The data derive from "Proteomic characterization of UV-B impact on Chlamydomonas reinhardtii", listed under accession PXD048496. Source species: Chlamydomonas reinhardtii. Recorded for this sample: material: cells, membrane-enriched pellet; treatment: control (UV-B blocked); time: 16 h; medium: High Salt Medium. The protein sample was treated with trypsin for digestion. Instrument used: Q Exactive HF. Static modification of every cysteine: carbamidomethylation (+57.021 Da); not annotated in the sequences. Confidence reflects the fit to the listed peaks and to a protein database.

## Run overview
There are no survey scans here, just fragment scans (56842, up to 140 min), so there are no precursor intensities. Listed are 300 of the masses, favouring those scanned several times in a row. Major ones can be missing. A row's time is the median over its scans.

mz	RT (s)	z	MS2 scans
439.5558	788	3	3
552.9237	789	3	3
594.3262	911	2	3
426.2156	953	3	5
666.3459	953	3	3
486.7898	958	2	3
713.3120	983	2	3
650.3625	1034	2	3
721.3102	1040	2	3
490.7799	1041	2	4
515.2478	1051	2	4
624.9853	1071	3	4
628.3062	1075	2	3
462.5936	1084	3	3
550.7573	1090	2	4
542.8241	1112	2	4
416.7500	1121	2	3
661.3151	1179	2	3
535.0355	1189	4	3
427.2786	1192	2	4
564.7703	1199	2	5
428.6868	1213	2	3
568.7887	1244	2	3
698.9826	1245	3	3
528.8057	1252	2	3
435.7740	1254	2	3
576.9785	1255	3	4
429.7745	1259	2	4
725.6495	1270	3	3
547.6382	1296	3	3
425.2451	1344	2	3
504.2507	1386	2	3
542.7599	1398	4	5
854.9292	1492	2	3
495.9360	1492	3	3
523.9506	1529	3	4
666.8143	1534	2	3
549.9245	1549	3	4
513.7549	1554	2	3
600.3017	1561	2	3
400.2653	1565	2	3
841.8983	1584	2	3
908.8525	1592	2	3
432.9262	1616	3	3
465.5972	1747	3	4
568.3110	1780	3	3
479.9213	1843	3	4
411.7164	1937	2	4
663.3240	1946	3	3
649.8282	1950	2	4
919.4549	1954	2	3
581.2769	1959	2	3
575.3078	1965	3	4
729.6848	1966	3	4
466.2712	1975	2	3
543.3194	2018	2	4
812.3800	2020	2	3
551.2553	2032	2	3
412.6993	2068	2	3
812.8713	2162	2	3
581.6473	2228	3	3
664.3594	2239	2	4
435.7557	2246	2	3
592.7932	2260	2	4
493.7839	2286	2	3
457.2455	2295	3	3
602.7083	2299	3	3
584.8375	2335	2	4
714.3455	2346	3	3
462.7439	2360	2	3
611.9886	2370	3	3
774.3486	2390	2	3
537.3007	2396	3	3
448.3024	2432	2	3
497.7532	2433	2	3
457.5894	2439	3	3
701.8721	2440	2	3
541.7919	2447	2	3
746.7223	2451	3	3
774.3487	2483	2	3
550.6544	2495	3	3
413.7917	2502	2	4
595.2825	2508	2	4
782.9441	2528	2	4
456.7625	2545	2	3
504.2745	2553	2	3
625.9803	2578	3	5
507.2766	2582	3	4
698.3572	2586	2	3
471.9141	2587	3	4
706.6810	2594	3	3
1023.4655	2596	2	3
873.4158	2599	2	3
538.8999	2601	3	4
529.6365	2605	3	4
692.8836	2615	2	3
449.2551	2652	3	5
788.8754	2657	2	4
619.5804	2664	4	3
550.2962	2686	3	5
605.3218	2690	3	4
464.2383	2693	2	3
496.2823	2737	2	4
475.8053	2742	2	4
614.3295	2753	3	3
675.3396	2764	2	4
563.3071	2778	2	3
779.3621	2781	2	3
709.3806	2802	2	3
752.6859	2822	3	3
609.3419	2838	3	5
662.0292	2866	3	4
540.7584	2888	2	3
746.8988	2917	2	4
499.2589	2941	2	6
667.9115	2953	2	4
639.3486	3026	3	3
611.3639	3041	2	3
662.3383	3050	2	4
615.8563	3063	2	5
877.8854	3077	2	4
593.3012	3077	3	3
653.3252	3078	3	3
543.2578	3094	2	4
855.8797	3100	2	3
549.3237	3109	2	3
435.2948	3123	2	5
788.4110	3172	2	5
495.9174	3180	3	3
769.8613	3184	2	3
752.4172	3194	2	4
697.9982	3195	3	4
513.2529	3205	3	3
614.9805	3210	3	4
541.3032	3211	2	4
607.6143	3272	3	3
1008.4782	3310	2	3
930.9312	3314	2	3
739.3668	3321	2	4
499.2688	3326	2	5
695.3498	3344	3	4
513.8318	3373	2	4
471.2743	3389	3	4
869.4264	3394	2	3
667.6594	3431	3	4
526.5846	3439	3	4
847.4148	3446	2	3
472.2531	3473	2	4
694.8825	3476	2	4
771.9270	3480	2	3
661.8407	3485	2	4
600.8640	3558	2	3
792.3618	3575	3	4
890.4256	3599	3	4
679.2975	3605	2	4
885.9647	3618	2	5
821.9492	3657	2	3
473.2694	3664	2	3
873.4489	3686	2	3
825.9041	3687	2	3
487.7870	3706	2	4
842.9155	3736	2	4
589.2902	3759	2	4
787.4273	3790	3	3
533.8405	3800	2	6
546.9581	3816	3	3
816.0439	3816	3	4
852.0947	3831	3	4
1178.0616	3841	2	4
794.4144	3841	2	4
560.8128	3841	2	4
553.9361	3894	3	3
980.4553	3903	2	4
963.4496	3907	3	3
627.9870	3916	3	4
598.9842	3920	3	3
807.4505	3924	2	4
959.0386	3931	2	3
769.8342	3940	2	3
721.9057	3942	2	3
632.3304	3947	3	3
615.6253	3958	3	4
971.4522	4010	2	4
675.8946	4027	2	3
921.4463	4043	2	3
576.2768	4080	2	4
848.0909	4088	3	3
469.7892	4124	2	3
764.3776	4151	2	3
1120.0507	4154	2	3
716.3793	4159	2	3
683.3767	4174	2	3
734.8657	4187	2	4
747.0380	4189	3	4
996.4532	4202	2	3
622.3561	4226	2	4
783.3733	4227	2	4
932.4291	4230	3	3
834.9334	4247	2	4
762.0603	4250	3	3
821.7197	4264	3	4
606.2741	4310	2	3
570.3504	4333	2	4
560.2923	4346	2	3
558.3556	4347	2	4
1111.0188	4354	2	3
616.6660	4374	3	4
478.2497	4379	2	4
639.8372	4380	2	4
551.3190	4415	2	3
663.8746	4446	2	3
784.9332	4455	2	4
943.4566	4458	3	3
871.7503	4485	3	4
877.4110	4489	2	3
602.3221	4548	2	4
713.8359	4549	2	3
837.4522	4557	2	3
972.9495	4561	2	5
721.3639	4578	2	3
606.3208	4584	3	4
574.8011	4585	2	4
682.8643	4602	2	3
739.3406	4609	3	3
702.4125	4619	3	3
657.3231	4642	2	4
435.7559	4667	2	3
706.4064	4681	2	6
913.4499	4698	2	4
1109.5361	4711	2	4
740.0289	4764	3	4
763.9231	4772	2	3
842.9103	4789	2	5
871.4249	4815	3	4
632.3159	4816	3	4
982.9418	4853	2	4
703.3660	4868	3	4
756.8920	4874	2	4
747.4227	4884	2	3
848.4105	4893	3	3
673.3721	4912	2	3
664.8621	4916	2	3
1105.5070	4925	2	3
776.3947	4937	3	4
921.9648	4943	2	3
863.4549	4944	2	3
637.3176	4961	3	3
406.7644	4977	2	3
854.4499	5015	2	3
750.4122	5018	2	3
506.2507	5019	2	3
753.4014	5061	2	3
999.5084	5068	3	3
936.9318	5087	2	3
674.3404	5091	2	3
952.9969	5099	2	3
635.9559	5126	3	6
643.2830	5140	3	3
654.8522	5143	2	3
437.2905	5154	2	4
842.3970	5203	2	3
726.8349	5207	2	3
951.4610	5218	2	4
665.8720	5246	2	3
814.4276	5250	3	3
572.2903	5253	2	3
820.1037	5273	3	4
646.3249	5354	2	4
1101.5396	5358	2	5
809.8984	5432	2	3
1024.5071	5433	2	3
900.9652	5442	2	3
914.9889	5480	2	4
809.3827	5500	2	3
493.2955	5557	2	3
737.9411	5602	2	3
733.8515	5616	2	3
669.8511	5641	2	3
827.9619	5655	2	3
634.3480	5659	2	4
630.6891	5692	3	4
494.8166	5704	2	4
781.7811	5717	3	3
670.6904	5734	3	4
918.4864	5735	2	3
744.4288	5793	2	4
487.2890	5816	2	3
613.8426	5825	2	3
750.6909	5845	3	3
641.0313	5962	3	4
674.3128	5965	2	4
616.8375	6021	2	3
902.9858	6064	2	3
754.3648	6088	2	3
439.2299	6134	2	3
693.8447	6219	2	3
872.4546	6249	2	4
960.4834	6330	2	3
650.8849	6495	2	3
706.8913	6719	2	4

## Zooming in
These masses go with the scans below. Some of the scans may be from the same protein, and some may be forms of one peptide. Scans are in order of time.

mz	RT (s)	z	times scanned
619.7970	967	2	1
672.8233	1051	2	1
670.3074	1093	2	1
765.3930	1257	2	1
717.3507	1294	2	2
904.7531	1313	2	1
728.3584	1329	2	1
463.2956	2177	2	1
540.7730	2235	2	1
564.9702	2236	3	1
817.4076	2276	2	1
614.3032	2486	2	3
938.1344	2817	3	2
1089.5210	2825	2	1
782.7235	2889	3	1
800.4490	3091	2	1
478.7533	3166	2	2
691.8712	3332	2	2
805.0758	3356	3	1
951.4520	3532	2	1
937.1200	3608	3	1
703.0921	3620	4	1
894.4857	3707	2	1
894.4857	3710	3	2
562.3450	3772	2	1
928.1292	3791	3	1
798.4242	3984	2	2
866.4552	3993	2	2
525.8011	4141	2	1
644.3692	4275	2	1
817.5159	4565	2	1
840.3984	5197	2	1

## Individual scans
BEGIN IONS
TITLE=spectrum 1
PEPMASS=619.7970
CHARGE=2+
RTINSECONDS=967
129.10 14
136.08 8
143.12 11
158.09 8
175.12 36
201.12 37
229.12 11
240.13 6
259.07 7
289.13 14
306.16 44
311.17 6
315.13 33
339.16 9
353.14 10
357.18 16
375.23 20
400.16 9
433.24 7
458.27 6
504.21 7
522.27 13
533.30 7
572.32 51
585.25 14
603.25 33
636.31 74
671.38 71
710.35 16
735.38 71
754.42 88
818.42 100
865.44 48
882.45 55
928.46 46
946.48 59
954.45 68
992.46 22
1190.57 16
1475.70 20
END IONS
Peptide candidates:
- DLQM[+15.9949]VNM[+15.9949]SLR - confident
Fragment annotation: 158.09 is y1-NH3; 175.12 is y1; 201.12 is a2; 229.12 is b2; 339.16 is b3-H2O; 357.18 is b3; 375.23 is y3; 458.27 is y4-CH4SO; 504.21 is b4; 522.27 is y4; 572.32 is y5-CH4SO; 636.31 is y5; 671.38 is y6-CH4SO; 735.38 is y6; 818.42 is y7-CH4SO; 946.48 is y8-CH4SO; 992.46 is y8-H2O

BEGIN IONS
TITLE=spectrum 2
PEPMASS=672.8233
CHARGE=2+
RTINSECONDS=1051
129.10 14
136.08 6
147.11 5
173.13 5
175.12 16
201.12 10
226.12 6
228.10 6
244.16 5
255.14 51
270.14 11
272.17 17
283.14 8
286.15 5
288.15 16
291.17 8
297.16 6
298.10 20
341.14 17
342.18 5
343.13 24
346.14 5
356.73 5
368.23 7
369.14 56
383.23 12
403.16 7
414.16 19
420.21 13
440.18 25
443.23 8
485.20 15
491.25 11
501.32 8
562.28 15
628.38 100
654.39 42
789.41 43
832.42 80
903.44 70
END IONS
Peptide candidates:
- [+27.9949]-AQDAAAGAAAAATEK - possible
Fragment annotation: 129.10 is y1-H2O; 147.11 is y1; 228.10 is b2; 343.13 is b3; 414.16 is b4; 485.20 is b5; 789.41 is y9

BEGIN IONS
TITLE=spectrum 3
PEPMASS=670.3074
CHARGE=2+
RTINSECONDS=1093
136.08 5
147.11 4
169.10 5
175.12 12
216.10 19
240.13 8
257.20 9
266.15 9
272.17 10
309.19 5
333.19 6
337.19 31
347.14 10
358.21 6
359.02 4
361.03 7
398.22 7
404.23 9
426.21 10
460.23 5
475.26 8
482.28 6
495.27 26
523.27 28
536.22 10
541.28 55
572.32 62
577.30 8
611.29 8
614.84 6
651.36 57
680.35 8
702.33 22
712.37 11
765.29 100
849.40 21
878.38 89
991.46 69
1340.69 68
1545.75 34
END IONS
Peptide candidates:
- TNMLLGGDNCSR at M+2 - probable
Fragment annotation: 175.12 is y1; 216.10 is b2; 347.14 is b3; 536.22 is y4; 765.29 is y7; 878.38 is y8; 991.46 is y9

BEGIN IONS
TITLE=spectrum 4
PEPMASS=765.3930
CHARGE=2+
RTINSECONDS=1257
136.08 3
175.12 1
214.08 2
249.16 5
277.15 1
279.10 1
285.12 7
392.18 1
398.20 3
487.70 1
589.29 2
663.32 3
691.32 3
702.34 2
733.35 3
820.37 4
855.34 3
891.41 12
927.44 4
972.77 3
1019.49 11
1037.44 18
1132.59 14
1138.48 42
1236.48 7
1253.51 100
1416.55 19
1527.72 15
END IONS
Peptide candidates:
- [+27.9949]-NAAIIKAEGESEAAK - likely
Fragment annotation: 214.08 is b2; 285.12 is b3; 398.20 is b4; 691.32 is y7; 820.37 is y8; 891.41 is y9; 1019.49 is y10; 1132.59 is y11

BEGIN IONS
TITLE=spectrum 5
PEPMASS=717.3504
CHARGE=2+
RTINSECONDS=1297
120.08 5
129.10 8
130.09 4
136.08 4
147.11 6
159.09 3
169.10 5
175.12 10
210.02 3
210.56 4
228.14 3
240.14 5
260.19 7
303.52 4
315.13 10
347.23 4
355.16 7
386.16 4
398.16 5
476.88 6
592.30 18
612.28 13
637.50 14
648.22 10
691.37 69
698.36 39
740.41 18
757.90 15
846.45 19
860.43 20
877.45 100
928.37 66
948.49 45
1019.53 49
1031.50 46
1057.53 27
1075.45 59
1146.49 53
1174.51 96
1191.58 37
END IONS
Peptide candidates: not identified

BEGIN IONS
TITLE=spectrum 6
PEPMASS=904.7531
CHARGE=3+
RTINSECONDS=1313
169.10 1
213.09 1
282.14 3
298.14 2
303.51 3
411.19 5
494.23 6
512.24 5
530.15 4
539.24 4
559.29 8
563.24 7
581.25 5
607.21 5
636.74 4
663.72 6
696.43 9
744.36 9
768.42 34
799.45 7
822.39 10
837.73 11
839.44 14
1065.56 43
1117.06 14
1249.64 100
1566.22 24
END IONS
Peptide candidates:
- [-17.0265]-QGLETSASGSSSAETSPSPAEPTAAPSPK - possible
Fragment annotation: 169.10 is PA internal; 282.14 is b3; 298.14 is PAE internal; 411.19 is b4; 494.23 is b5-H2O; 512.24 is b5; 768.42 is y8; 1065.56 is y11; 1249.64 is y13

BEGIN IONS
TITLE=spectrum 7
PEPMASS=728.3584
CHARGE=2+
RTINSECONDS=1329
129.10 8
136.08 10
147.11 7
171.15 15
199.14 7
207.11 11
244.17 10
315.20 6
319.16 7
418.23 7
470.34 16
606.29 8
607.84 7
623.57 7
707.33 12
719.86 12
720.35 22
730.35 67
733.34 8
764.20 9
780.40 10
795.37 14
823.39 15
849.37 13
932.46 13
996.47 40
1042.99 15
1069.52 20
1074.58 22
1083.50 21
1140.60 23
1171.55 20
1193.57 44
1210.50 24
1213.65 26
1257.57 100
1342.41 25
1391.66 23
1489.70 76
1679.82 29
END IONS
Peptide candidates:
- VVSSSFEEM[+15.9949]SLPK - confident
Fragment annotation: 129.10 is y1-H2O; 147.11 is y1; 171.15 is a2; 199.14 is b2; 244.17 is y2; 996.47 is y8; 1083.50 is y9; 1193.57 is y11-CH4SO; 1257.57 is y11

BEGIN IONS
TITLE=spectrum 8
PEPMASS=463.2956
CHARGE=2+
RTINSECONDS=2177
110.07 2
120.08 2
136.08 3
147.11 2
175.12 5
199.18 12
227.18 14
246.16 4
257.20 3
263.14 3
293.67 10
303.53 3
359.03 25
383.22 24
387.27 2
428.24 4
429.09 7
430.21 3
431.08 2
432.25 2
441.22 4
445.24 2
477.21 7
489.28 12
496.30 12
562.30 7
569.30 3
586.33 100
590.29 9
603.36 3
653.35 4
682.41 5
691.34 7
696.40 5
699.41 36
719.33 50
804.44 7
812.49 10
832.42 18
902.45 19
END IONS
Peptide candidates:
- LLLPGSGLR - confident
Fragment annotation: 175.12 is y1; 199.18 is a2; 227.18 is b2; 293.67 is y6 2+; 489.28 is y5; 569.30 is y6-NH3; 586.33 is y6; 699.41 is y7

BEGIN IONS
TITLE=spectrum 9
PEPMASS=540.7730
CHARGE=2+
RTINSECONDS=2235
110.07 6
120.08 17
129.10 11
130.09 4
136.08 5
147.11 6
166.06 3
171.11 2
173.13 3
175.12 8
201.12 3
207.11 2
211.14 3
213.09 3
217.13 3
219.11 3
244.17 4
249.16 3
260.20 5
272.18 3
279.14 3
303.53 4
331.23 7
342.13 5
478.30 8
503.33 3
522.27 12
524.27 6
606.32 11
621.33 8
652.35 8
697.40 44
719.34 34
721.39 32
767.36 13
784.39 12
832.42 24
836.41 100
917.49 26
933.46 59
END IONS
Peptide candidates:
- FPDENFALK - probable
- FPDENFIAK - unlikely
More than one sequence is compatible with the scan.
Fragment annotation (first sequence): 120.08 is F immonium; 129.10 is y1-H2O; 130.09 is y1-NH3; 147.11 is y1; 213.09 is PD internal; 217.13 is a2; 219.11 is FA internal; 260.20 is y2; 331.23 is y3; 342.13 is PDE internal; 478.30 is y4; 721.39 is y6; 836.41 is y7; 933.46 is y8

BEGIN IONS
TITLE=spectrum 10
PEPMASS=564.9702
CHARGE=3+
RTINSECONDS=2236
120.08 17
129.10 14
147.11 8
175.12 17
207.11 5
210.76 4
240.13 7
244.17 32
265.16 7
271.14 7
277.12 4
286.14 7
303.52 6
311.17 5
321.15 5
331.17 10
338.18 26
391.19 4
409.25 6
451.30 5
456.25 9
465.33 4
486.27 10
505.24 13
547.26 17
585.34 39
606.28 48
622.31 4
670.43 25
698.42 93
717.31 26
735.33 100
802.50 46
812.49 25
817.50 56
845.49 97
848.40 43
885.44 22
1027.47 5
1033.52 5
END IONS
Peptide candidates:
- LRSEVLFLETNSER - confident
Fragment annotation: 120.08 is F immonium; 175.12 is y1; 391.19 is y3; 486.27 is b4; 505.24 is y4; 585.34 is b5; 606.28 is y5; 698.42 is b6; 717.31 is y6-H2O; 735.33 is y6; 817.50 is a7; 845.49 is b7; 848.40 is y7

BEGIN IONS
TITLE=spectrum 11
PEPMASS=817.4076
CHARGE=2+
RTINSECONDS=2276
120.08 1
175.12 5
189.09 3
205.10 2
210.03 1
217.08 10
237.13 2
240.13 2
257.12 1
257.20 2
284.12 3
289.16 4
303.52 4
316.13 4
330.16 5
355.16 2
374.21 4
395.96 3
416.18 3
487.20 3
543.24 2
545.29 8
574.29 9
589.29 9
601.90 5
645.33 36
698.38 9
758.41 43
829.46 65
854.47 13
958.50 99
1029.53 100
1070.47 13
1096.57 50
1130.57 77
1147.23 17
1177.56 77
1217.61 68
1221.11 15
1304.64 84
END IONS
Peptide candidates:
- SELSSTAEALAAEQAR - confident
Fragment annotation: 175.12 is y1; 189.09 is a2; 217.08 is b2; 330.16 is b3; 374.21 is y3; 574.29 is y5; 645.33 is y6; 758.41 is y7; 829.46 is y8; 958.50 is y9; 1029.53 is y10; 1130.57 is y11; 1217.61 is y12; 1304.64 is y13

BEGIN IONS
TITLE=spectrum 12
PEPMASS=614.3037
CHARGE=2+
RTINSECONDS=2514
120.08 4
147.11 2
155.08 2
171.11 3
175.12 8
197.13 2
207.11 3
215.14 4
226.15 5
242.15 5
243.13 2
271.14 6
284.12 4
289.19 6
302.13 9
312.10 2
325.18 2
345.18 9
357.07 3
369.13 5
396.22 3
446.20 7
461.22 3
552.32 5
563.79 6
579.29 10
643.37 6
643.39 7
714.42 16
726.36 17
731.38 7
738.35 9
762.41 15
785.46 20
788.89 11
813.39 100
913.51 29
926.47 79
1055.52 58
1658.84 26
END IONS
Peptide candidates:
- TAEISFQEFR - confident
Fragment annotation: 120.08 is F immonium; 155.08 is b2-H2O; 175.12 is y1; 215.14 is EI-CO internal; 243.13 is EI internal; 284.12 is b3-H2O; 302.13 is b3; 563.79 is y9 2+; 579.29 is y4; 726.36 is y5; 813.39 is y6; 926.47 is y7; 1055.52 is y8

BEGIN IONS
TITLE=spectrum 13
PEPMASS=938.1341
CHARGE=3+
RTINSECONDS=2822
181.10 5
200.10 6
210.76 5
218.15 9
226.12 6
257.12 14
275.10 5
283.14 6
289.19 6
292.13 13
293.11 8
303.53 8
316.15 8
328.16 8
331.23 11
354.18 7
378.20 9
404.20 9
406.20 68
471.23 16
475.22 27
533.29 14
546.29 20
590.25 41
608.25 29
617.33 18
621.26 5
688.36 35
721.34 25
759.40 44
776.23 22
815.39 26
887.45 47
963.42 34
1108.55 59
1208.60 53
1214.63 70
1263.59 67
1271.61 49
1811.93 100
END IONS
Peptide candidates:
- AQGAATAATEQAKDAAAAAQQQAAAAADAAK - probable
Fragment annotation: 200.10 is b2; 218.15 is y2; 257.12 is b3; 289.19 is y3; 328.16 is b4; 546.29 is y6; 617.33 is y7; 688.36 is y8; 759.40 is y9; 887.45 is y10; 1214.63 is y13

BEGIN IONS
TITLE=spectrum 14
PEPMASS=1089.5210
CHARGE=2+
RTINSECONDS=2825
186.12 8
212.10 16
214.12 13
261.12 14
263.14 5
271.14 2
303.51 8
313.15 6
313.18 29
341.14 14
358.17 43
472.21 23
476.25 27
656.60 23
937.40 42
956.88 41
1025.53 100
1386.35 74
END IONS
Peptide candidates:
- NVVYLPNTGNM[+15.9949]LM[+15.9949]QVNPNQ - probable
Fragment annotation: 186.12 is a2; 214.12 is b2; 261.12 is y2; 313.15 is PNT internal; 313.18 is b3; 341.14 is y3-NH3; 358.17 is y3; 472.21 is y4; 476.25 is b4

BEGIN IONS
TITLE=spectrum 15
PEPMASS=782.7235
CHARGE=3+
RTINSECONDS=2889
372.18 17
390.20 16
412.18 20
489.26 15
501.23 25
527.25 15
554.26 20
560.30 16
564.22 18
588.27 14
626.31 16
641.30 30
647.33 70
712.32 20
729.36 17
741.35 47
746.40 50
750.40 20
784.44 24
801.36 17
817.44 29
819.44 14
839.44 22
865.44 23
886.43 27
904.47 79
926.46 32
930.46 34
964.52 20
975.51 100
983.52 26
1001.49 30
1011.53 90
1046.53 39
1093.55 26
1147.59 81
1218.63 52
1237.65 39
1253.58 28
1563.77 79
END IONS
Peptide candidates:
- AAESAAASAAQAQATAASAVSAVQDK - probable
Fragment annotation: 372.18 is y3-H2O; 390.20 is y3; 412.18 is b5-H2O; 489.26 is y4; 501.23 is b6; 554.26 is b7-H2O; 560.30 is y5; 641.30 is b8-H2O; 647.33 is y6; 712.32 is b9-H2O; 746.40 is y7; 817.44 is y8; 904.47 is y9; 975.51 is y10; 1046.53 is y11; 1093.55 is y24-H2O 2+; 1147.59 is y12; 1218.63 is y13

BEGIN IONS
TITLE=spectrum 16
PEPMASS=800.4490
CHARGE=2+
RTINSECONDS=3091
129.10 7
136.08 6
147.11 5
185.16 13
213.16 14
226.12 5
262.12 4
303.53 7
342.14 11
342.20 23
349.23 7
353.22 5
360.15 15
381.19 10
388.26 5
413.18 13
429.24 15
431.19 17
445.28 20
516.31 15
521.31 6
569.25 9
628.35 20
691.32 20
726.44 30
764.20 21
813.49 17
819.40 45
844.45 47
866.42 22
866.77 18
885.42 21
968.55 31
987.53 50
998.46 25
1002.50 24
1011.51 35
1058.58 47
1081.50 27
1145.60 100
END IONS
Peptide candidates:
- LVELSASSSPLAGLQK - confident
Fragment annotation: 129.10 is y1-H2O; 147.11 is y1; 185.16 is a2; 213.16 is b2; 342.20 is b3; 445.28 is y4; 516.31 is y5; 726.44 is y7; 813.49 is y8; 987.53 is y10; 1058.58 is y11; 1145.60 is y12

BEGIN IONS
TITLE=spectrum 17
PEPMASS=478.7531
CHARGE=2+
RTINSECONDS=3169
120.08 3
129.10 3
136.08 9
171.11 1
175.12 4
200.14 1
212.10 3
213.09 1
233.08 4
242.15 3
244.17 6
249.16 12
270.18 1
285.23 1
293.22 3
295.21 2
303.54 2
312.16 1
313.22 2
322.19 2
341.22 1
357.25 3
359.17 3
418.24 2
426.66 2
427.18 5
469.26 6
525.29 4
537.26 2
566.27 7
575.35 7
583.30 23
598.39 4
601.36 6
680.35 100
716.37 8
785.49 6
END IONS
Peptide candidates:
- YLPNFFR - confident
Fragment annotation: 120.08 is F immonium; 136.08 is Y immonium; 175.12 is y1; 212.10 is PN internal; 249.16 is a2; 322.19 is y2; 359.17 is PNF internal; 469.26 is y3; 566.27 is y4-NH3; 583.30 is y4; 680.35 is y5

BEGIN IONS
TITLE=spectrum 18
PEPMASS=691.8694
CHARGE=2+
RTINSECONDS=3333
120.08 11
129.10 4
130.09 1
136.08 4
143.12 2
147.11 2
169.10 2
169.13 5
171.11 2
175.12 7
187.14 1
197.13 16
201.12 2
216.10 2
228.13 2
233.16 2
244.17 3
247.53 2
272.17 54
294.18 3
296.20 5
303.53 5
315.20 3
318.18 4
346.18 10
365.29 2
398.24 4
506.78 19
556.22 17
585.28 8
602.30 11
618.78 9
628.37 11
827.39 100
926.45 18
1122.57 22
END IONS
Peptide candidates:
- LFPVVPDVEDPR - probable
Fragment annotation: 120.08 is F immonium; 169.13 is PV-CO internal; 175.12 is y1; 197.13 is PV internal; 233.16 is a2; 272.17 is y2; 296.20 is PVV internal; 556.22 is PDVED internal; 827.39 is y7; 926.45 is y8; 1122.57 is y10

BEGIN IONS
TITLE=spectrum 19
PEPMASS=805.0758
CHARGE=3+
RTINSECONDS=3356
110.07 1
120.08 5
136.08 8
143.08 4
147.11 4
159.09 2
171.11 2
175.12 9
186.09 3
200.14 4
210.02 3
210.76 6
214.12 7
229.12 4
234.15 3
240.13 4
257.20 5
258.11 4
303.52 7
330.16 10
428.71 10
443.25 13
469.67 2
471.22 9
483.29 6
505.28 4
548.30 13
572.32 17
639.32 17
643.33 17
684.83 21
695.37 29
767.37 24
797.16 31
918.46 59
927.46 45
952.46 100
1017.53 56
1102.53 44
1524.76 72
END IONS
Peptide candidates:
- AAAAQEAATAAAGQAAAVANNAATAASK - probable
Fragment annotation: 143.08 is b2; 147.11 is y1; 214.12 is b3; 234.15 is y2; 548.30 is y6; 767.37 is b9-H2O; 918.46 is y10; 927.46 is b11; 1017.53 is y11

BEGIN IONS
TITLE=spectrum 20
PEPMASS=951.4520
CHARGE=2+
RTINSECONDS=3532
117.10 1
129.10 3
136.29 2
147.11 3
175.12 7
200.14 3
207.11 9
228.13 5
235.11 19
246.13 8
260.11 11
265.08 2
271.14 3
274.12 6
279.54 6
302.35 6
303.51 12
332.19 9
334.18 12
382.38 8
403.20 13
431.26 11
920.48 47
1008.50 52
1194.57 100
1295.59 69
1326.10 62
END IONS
Peptide candidates:
- AYVCLTADYDALDVANK - confident
Fragment annotation: 129.10 is y1-H2O; 147.11 is y1; 207.11 is a2; 235.11 is b2; 246.13 is CL-CO internal; 260.11 is VC internal; 274.12 is CL internal; 332.19 is y3; 334.18 is b3; 431.26 is y4; 1008.50 is y9; 1194.57 is y11; 1295.59 is y12

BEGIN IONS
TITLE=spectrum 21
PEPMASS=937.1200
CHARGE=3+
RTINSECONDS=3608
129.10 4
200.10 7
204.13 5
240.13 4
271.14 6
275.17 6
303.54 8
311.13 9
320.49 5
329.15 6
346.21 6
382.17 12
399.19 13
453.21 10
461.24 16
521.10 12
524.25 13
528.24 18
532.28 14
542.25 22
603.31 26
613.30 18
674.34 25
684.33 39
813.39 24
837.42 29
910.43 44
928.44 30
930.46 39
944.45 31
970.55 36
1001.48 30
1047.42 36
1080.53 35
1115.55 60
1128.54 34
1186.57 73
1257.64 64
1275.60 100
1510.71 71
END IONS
Peptide candidates:
- AAEAQAAAAGAAEQAQAAAANAQQAAADAAGK - probable
Fragment annotation: 129.10 is y1-H2O; 200.10 is AQ internal; 204.13 is y2; 271.14 is AQA internal; 275.17 is y3; 311.13 is EAQ-H2O internal; 329.15 is EAQ internal; 346.21 is y4; 453.21 is b5-H2O; 461.24 is y5; 524.25 is b6-H2O; 532.28 is y6; 542.25 is b6; 603.31 is y7; 613.30 is b7; 674.34 is y8; 684.33 is b8; 928.44 is y20 2+; 930.46 is y10; 1115.55 is y12; 1186.57 is y13; 1257.64 is y14; 1510.71 is y17-NH3

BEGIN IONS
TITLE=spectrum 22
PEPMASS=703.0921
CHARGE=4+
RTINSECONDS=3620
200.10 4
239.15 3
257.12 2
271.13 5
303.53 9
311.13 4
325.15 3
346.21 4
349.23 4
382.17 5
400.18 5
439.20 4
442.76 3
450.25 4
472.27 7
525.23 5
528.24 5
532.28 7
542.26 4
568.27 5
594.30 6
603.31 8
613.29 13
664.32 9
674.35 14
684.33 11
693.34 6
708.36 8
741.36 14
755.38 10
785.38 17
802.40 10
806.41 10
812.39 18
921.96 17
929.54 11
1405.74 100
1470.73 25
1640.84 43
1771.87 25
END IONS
Same neutral mass as scan 21, in a different charge state and at about the same time. Shared peaks include that scan's b6, b7, b8, y4, y6, y7 and y8.
Peptide candidates:
- AAEAQAAAAGAAEQAQAAAANAQQAAADAAGK - probable
Fragment annotation: 200.10 is AAG internal; 257.12 is AAN internal; 325.15 is b4-H2O; 346.21 is y4; 400.18 is AEAQ internal; 525.23 is b6-NH3; 532.28 is y6; 542.26 is b6; 603.31 is y7; 613.29 is b7; 674.35 is y8; 684.33 is b8; 755.38 is b9; 785.38 is y9-NH3; 802.40 is y9; 812.39 is b10

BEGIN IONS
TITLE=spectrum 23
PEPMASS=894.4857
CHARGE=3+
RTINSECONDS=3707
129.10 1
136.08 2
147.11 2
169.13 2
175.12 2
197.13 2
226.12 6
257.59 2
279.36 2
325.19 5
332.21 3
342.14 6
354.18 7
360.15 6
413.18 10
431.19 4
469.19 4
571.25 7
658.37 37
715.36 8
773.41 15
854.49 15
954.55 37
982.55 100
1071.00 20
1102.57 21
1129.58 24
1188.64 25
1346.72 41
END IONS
Peptide candidates:
- RPIYQPVQPQQPVFLNLSQVSDK - possible
Fragment annotation: 129.10 is y1-H2O; 136.08 is Y immonium; 147.11 is y1; 169.13 is PV-CO internal; 175.12 is b3-H2O 2+; 197.13 is PV internal; 226.12 is QP internal; 325.19 is QPV internal; 354.18 is QPQ internal; 658.37 is b5; 854.49 is b7; 954.55 is a8; 982.55 is b8

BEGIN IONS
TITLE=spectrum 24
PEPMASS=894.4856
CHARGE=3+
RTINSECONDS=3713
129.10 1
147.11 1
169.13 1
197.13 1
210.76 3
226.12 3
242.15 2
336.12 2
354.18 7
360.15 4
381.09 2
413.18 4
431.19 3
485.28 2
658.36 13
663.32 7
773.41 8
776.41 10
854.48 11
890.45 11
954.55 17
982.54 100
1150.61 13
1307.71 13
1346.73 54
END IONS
Peptide candidates:
- RPIYQPVQPQQPVFLNLSQVSDK - probable
Fragment annotation: 129.10 is y1-H2O; 147.11 is y1; 169.13 is PV-CO internal; 197.13 is PV internal; 226.12 is QP internal; 354.18 is QPQ internal; 658.36 is b5; 663.32 is y6; 776.41 is y7; 854.48 is b7; 890.45 is y8; 954.55 is a8; 982.54 is b8; 1150.61 is y10; 1346.73 is y12

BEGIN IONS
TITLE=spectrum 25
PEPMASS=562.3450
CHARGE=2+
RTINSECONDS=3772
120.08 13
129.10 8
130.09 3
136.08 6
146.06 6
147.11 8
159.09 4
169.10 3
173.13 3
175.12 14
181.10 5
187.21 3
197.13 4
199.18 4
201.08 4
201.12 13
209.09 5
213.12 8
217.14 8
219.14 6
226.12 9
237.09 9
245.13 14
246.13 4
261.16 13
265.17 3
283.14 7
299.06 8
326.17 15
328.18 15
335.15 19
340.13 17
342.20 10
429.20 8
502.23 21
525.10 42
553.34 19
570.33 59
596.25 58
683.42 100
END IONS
Peptide candidates:
- VDLLLANPLR - probable
Fragment annotation: 175.12 is y1; 283.14 is ANP internal; 328.18 is b3; 342.20 is DLL internal; 553.34 is prec-H2O 2+; 570.33 is y5; 683.42 is y6

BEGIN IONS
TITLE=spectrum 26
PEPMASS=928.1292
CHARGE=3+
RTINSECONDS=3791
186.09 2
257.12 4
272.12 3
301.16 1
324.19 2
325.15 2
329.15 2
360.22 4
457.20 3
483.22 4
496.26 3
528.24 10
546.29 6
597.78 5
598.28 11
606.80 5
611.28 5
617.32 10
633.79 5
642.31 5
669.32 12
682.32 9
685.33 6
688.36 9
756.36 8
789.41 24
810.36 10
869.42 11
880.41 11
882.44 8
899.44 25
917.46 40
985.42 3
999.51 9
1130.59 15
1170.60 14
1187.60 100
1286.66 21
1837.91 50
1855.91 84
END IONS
Peptide candidates:
- GQAEAAAAQAQNTAAAAVGNVQTAAADAAAK - probable
Fragment annotation: 186.09 is b2; 257.12 is b3; 272.12 is AEA internal; 329.15 is QAE internal; 360.22 is y4; 457.20 is b5; 528.24 is b6; 546.29 is y6; 617.32 is y7; 688.36 is y8; 789.41 is y9; 869.42 is b10; 899.44 is y10-H2O; 917.46 is y10; 999.51 is y11-NH3; 1130.59 is y12; 1187.60 is y13; 1286.66 is y14

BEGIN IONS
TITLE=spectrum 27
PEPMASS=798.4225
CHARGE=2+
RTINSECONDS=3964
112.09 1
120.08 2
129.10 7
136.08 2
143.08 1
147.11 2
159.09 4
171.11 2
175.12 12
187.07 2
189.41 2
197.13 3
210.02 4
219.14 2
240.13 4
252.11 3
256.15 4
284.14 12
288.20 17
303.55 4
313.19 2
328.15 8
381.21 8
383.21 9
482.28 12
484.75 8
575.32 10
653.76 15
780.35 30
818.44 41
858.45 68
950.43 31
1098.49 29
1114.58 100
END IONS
Peptide candidates:
- VPWVQQPNIMDIR - confident
Fragment annotation: 112.09 is R-NH3 immonium; 159.09 is W immonium; 175.12 is y1; 197.13 is b2; 256.15 is PW-CO internal; 284.14 is PW internal; 288.20 is y2; 383.21 is b3; 482.28 is b4; 484.75 is y8-H2O 2+; 858.45 is y7; 1114.58 is y9

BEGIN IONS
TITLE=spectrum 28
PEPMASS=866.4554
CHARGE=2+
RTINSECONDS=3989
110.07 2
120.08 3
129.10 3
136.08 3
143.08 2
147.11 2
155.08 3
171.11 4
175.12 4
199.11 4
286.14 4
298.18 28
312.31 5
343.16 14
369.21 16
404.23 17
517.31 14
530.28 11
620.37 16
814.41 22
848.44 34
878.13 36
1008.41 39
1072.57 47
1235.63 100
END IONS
Peptide candidates:
- [+27.9949]-AVVAQYNAEQLITQR - likely
Fragment annotation: 136.08 is Y immonium; 171.11 is a2; 175.12 is y1; 199.11 is b2; 298.18 is b3; 369.21 is b4; 404.23 is y3; 517.31 is y4; 1072.57 is y9; 1235.63 is y10

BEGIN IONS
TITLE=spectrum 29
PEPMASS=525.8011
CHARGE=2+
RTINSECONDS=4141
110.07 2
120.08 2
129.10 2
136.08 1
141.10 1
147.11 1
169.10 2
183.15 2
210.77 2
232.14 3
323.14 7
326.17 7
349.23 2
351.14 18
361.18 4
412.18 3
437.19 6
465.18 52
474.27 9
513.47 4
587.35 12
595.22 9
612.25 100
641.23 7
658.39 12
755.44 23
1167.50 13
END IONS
Peptide candidates:
- [-17.0265]-QAIPALLEGR - confident
Fragment annotation: 232.14 is y2; 361.18 is y3; 474.27 is y4; 587.35 is y5; 658.39 is y6; 755.44 is y7

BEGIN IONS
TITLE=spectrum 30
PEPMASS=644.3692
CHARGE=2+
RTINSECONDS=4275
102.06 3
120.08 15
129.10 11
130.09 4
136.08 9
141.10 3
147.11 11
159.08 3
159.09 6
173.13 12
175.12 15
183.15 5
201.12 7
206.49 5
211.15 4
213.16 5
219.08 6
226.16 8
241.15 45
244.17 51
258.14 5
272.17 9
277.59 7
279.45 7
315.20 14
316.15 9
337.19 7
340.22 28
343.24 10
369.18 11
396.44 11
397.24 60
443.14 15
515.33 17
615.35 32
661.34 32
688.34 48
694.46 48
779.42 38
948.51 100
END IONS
Peptide candidates:
- [+27.9949]-IVVGLYGNTVPK - probable
Fragment annotation: 129.10 is y1-H2O; 130.09 is y1-NH3; 136.08 is Y immonium; 147.11 is y1; 173.13 is TV-CO internal; 201.12 is TV internal; 213.16 is a2; 226.16 is y2-H2O; 241.15 is b2; 244.17 is y2; 340.22 is b3; 397.24 is b4; 615.35 is y6; 948.51 is y9

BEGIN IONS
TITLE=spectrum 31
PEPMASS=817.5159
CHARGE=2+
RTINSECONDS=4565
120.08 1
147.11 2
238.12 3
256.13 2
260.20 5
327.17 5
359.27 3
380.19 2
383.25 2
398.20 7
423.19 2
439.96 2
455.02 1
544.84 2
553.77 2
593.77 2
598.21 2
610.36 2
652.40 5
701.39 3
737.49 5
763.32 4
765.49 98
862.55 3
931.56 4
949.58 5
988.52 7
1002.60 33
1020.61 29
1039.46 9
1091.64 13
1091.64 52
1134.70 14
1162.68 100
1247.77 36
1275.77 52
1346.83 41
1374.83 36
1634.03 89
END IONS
Peptide candidates: no confident match

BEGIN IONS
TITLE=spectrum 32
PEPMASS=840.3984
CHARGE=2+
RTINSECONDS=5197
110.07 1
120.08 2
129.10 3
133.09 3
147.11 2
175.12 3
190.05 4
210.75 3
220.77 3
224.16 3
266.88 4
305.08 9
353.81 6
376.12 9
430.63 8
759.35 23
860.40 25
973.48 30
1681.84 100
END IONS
Peptide candidates:
- [+42.0106]-M[+15.9949]DAFALLTGGAHFDR - confident
Fragment annotation: 110.07 is H immonium; 120.08 is F immonium; 175.12 is y1; 190.05 is b1; 305.08 is b2; 376.12 is b3; 759.35 is y7; 860.40 is y8; 973.48 is y9

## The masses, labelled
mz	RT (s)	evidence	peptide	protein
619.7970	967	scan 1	DLQM[+15.9949]VNM[+15.9949]SLR	Prohibitin (A8J633)
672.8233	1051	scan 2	[+27.9949]-AQDAAAGAAAAATEK (only a guess)	ADP-ribosylglycohydrolase (A0A2K3D8I0), if the peptide is right
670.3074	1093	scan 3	TNMLLGGDNCSR at M+2	ADP-ribosylglycohydrolase (A0A2K3D8I0)
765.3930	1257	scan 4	[+27.9949]-NAAIIKAEGESEAAK (uncertain)	Prohibitin (A8J633), if the peptide is right
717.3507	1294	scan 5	unlabelled	-
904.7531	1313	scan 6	[-17.0265]-QGLETSASGSSSAETSPSPAEPTAAPSPK (uncertain)	Uncharacterized protein (A0A2K3DMK6), if the peptide is right
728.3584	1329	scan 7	VVSSSFEEM[+15.9949]SLPK	plc
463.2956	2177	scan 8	LLLPGSGLR	RNA helicase (A0A2K3DT16)
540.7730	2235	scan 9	FPDENFALK	Peptidyl-prolyl cis-trans isomerase (A8J282)
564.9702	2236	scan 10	LRSEVLFLETNSER	Uncharacterized protein (A8JH69)
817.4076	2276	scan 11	SELSSTAEALAAEQAR	Uncharacterized protein (A0A2K3DMK6)
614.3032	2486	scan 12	TAEISFQEFR	AAA+ ATPase domain-containing protein (A0A2K3E613)
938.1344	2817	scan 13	AQGAATAATEQAKDAAAAAQQQAAAAADAAK	ADP-ribosylglycohydrolase (A0A2K3D8I0)
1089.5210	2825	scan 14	NVVYLPNTGNM[+15.9949]LM[+15.9949]QVNPNQ	Prohibitin (A8J633)
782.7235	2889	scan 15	AAESAAASAAQAQATAASAVSAVQDK	ADP-ribosylglycohydrolase (A0A2K3D8I0)
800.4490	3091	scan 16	LVELSASSSPLAGLQK	CRD1
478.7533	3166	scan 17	YLPNFFR	tRNA (guanine-N(7)-)-methyltransferase (A0A2K3DIL4)
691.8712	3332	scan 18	LFPVVPDVEDPR	CRD1
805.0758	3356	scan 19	AAAAQEAATAAAGQAAAVANNAATAASK	ADP-ribosylglycohydrolase (A0A2K3D8I0)
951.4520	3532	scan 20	AYVCLTADYDALDVANK	Large ribosomal subunit protein uL23c (A8J239)
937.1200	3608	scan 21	AAEAQAAAAGAAEQAQAAAANAQQAAADAAGK	ADP-ribosylglycohydrolase (A0A2K3D8I0)
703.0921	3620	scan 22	AAEAQAAAAGAAEQAQAAAANAQQAAADAAGK	ADP-ribosylglycohydrolase (A0A2K3D8I0)
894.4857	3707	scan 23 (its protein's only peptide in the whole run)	RPIYQPVQPQQPVFLNLSQVSDK (uncertain)	PRC-barrel domain-containing protein (A0A2K3CRJ5), if the peptide is right (rests on one peptide)
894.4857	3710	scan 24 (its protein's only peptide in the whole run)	RPIYQPVQPQQPVFLNLSQVSDK	PRC-barrel domain-containing protein (A0A2K3CRJ5) (rests on one peptide)
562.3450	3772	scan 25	VDLLLANPLR	RNA helicase (A0A2K3DT16)
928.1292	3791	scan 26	GQAEAAAAQAQNTAAAAVGNVQTAAADAAAK	ADP-ribosylglycohydrolase (A0A2K3D8I0)
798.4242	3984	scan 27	VPWVQQPNIMDIR	Prohibitin (A8J633)
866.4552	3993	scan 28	[+27.9949]-AVVAQYNAEQLITQR (uncertain)	Prohibitin (A8J633), if the peptide is right
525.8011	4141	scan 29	[-17.0265]-QAIPALLEGR	RNA helicase (A0A2K3DT16)
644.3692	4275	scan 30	[+27.9949]-IVVGLYGNTVPK	Peptidyl-prolyl cis-trans isomerase (A8J282)
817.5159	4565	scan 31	unlabelled	-
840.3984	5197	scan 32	[+42.0106]-M[+15.9949]DAFALLTGGAHFDR	RNA helicase (A0A2K3DT16)

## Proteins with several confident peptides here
- Scans 1, 14 and 27: 3 peptides of Prohibitin (CHLRE_12g519350v5, A8J633). These scans cover residues 66-78, 92-101 and 264-282 of its 282 residues. Scans 4 and 28 may belong here too.
- Scans 3, 13, 15, 19, 21, 22 and 26: 6 peptides of ADP-ribosylglycohydrolase (CHLRE_11g477950v5, A0A2K3D8I0). These scans cover residues 282-293, 410-463, 511-542, 701-731 and 852-882 of its 1011 residues. Scan 2 may belong here too.
- Scans 8, 25, 29 and 32: 4 peptides of RNA helicase (CHLRE_05g238900v5, A0A2K3DT16). These scans cover residues 1-15, 284-293, 358-366 and 383-392 of its 770 residues.
- Scans 9 and 30: 2 peptides of Peptidyl-prolyl cis-trans isomerase (CHLRE_06g284900v5, A8J282). These scans cover residues 69-80 and 139-147 of its 222 residues.
- Scans 16 and 18: 2 peptides of Magnesium-protoporphyrin IX monomethyl ester [oxidative] cyclase 1, chloroplastic (CRD1, Q9LD46). These scans cover residues 328-339 and 354-369 of its 407 residues.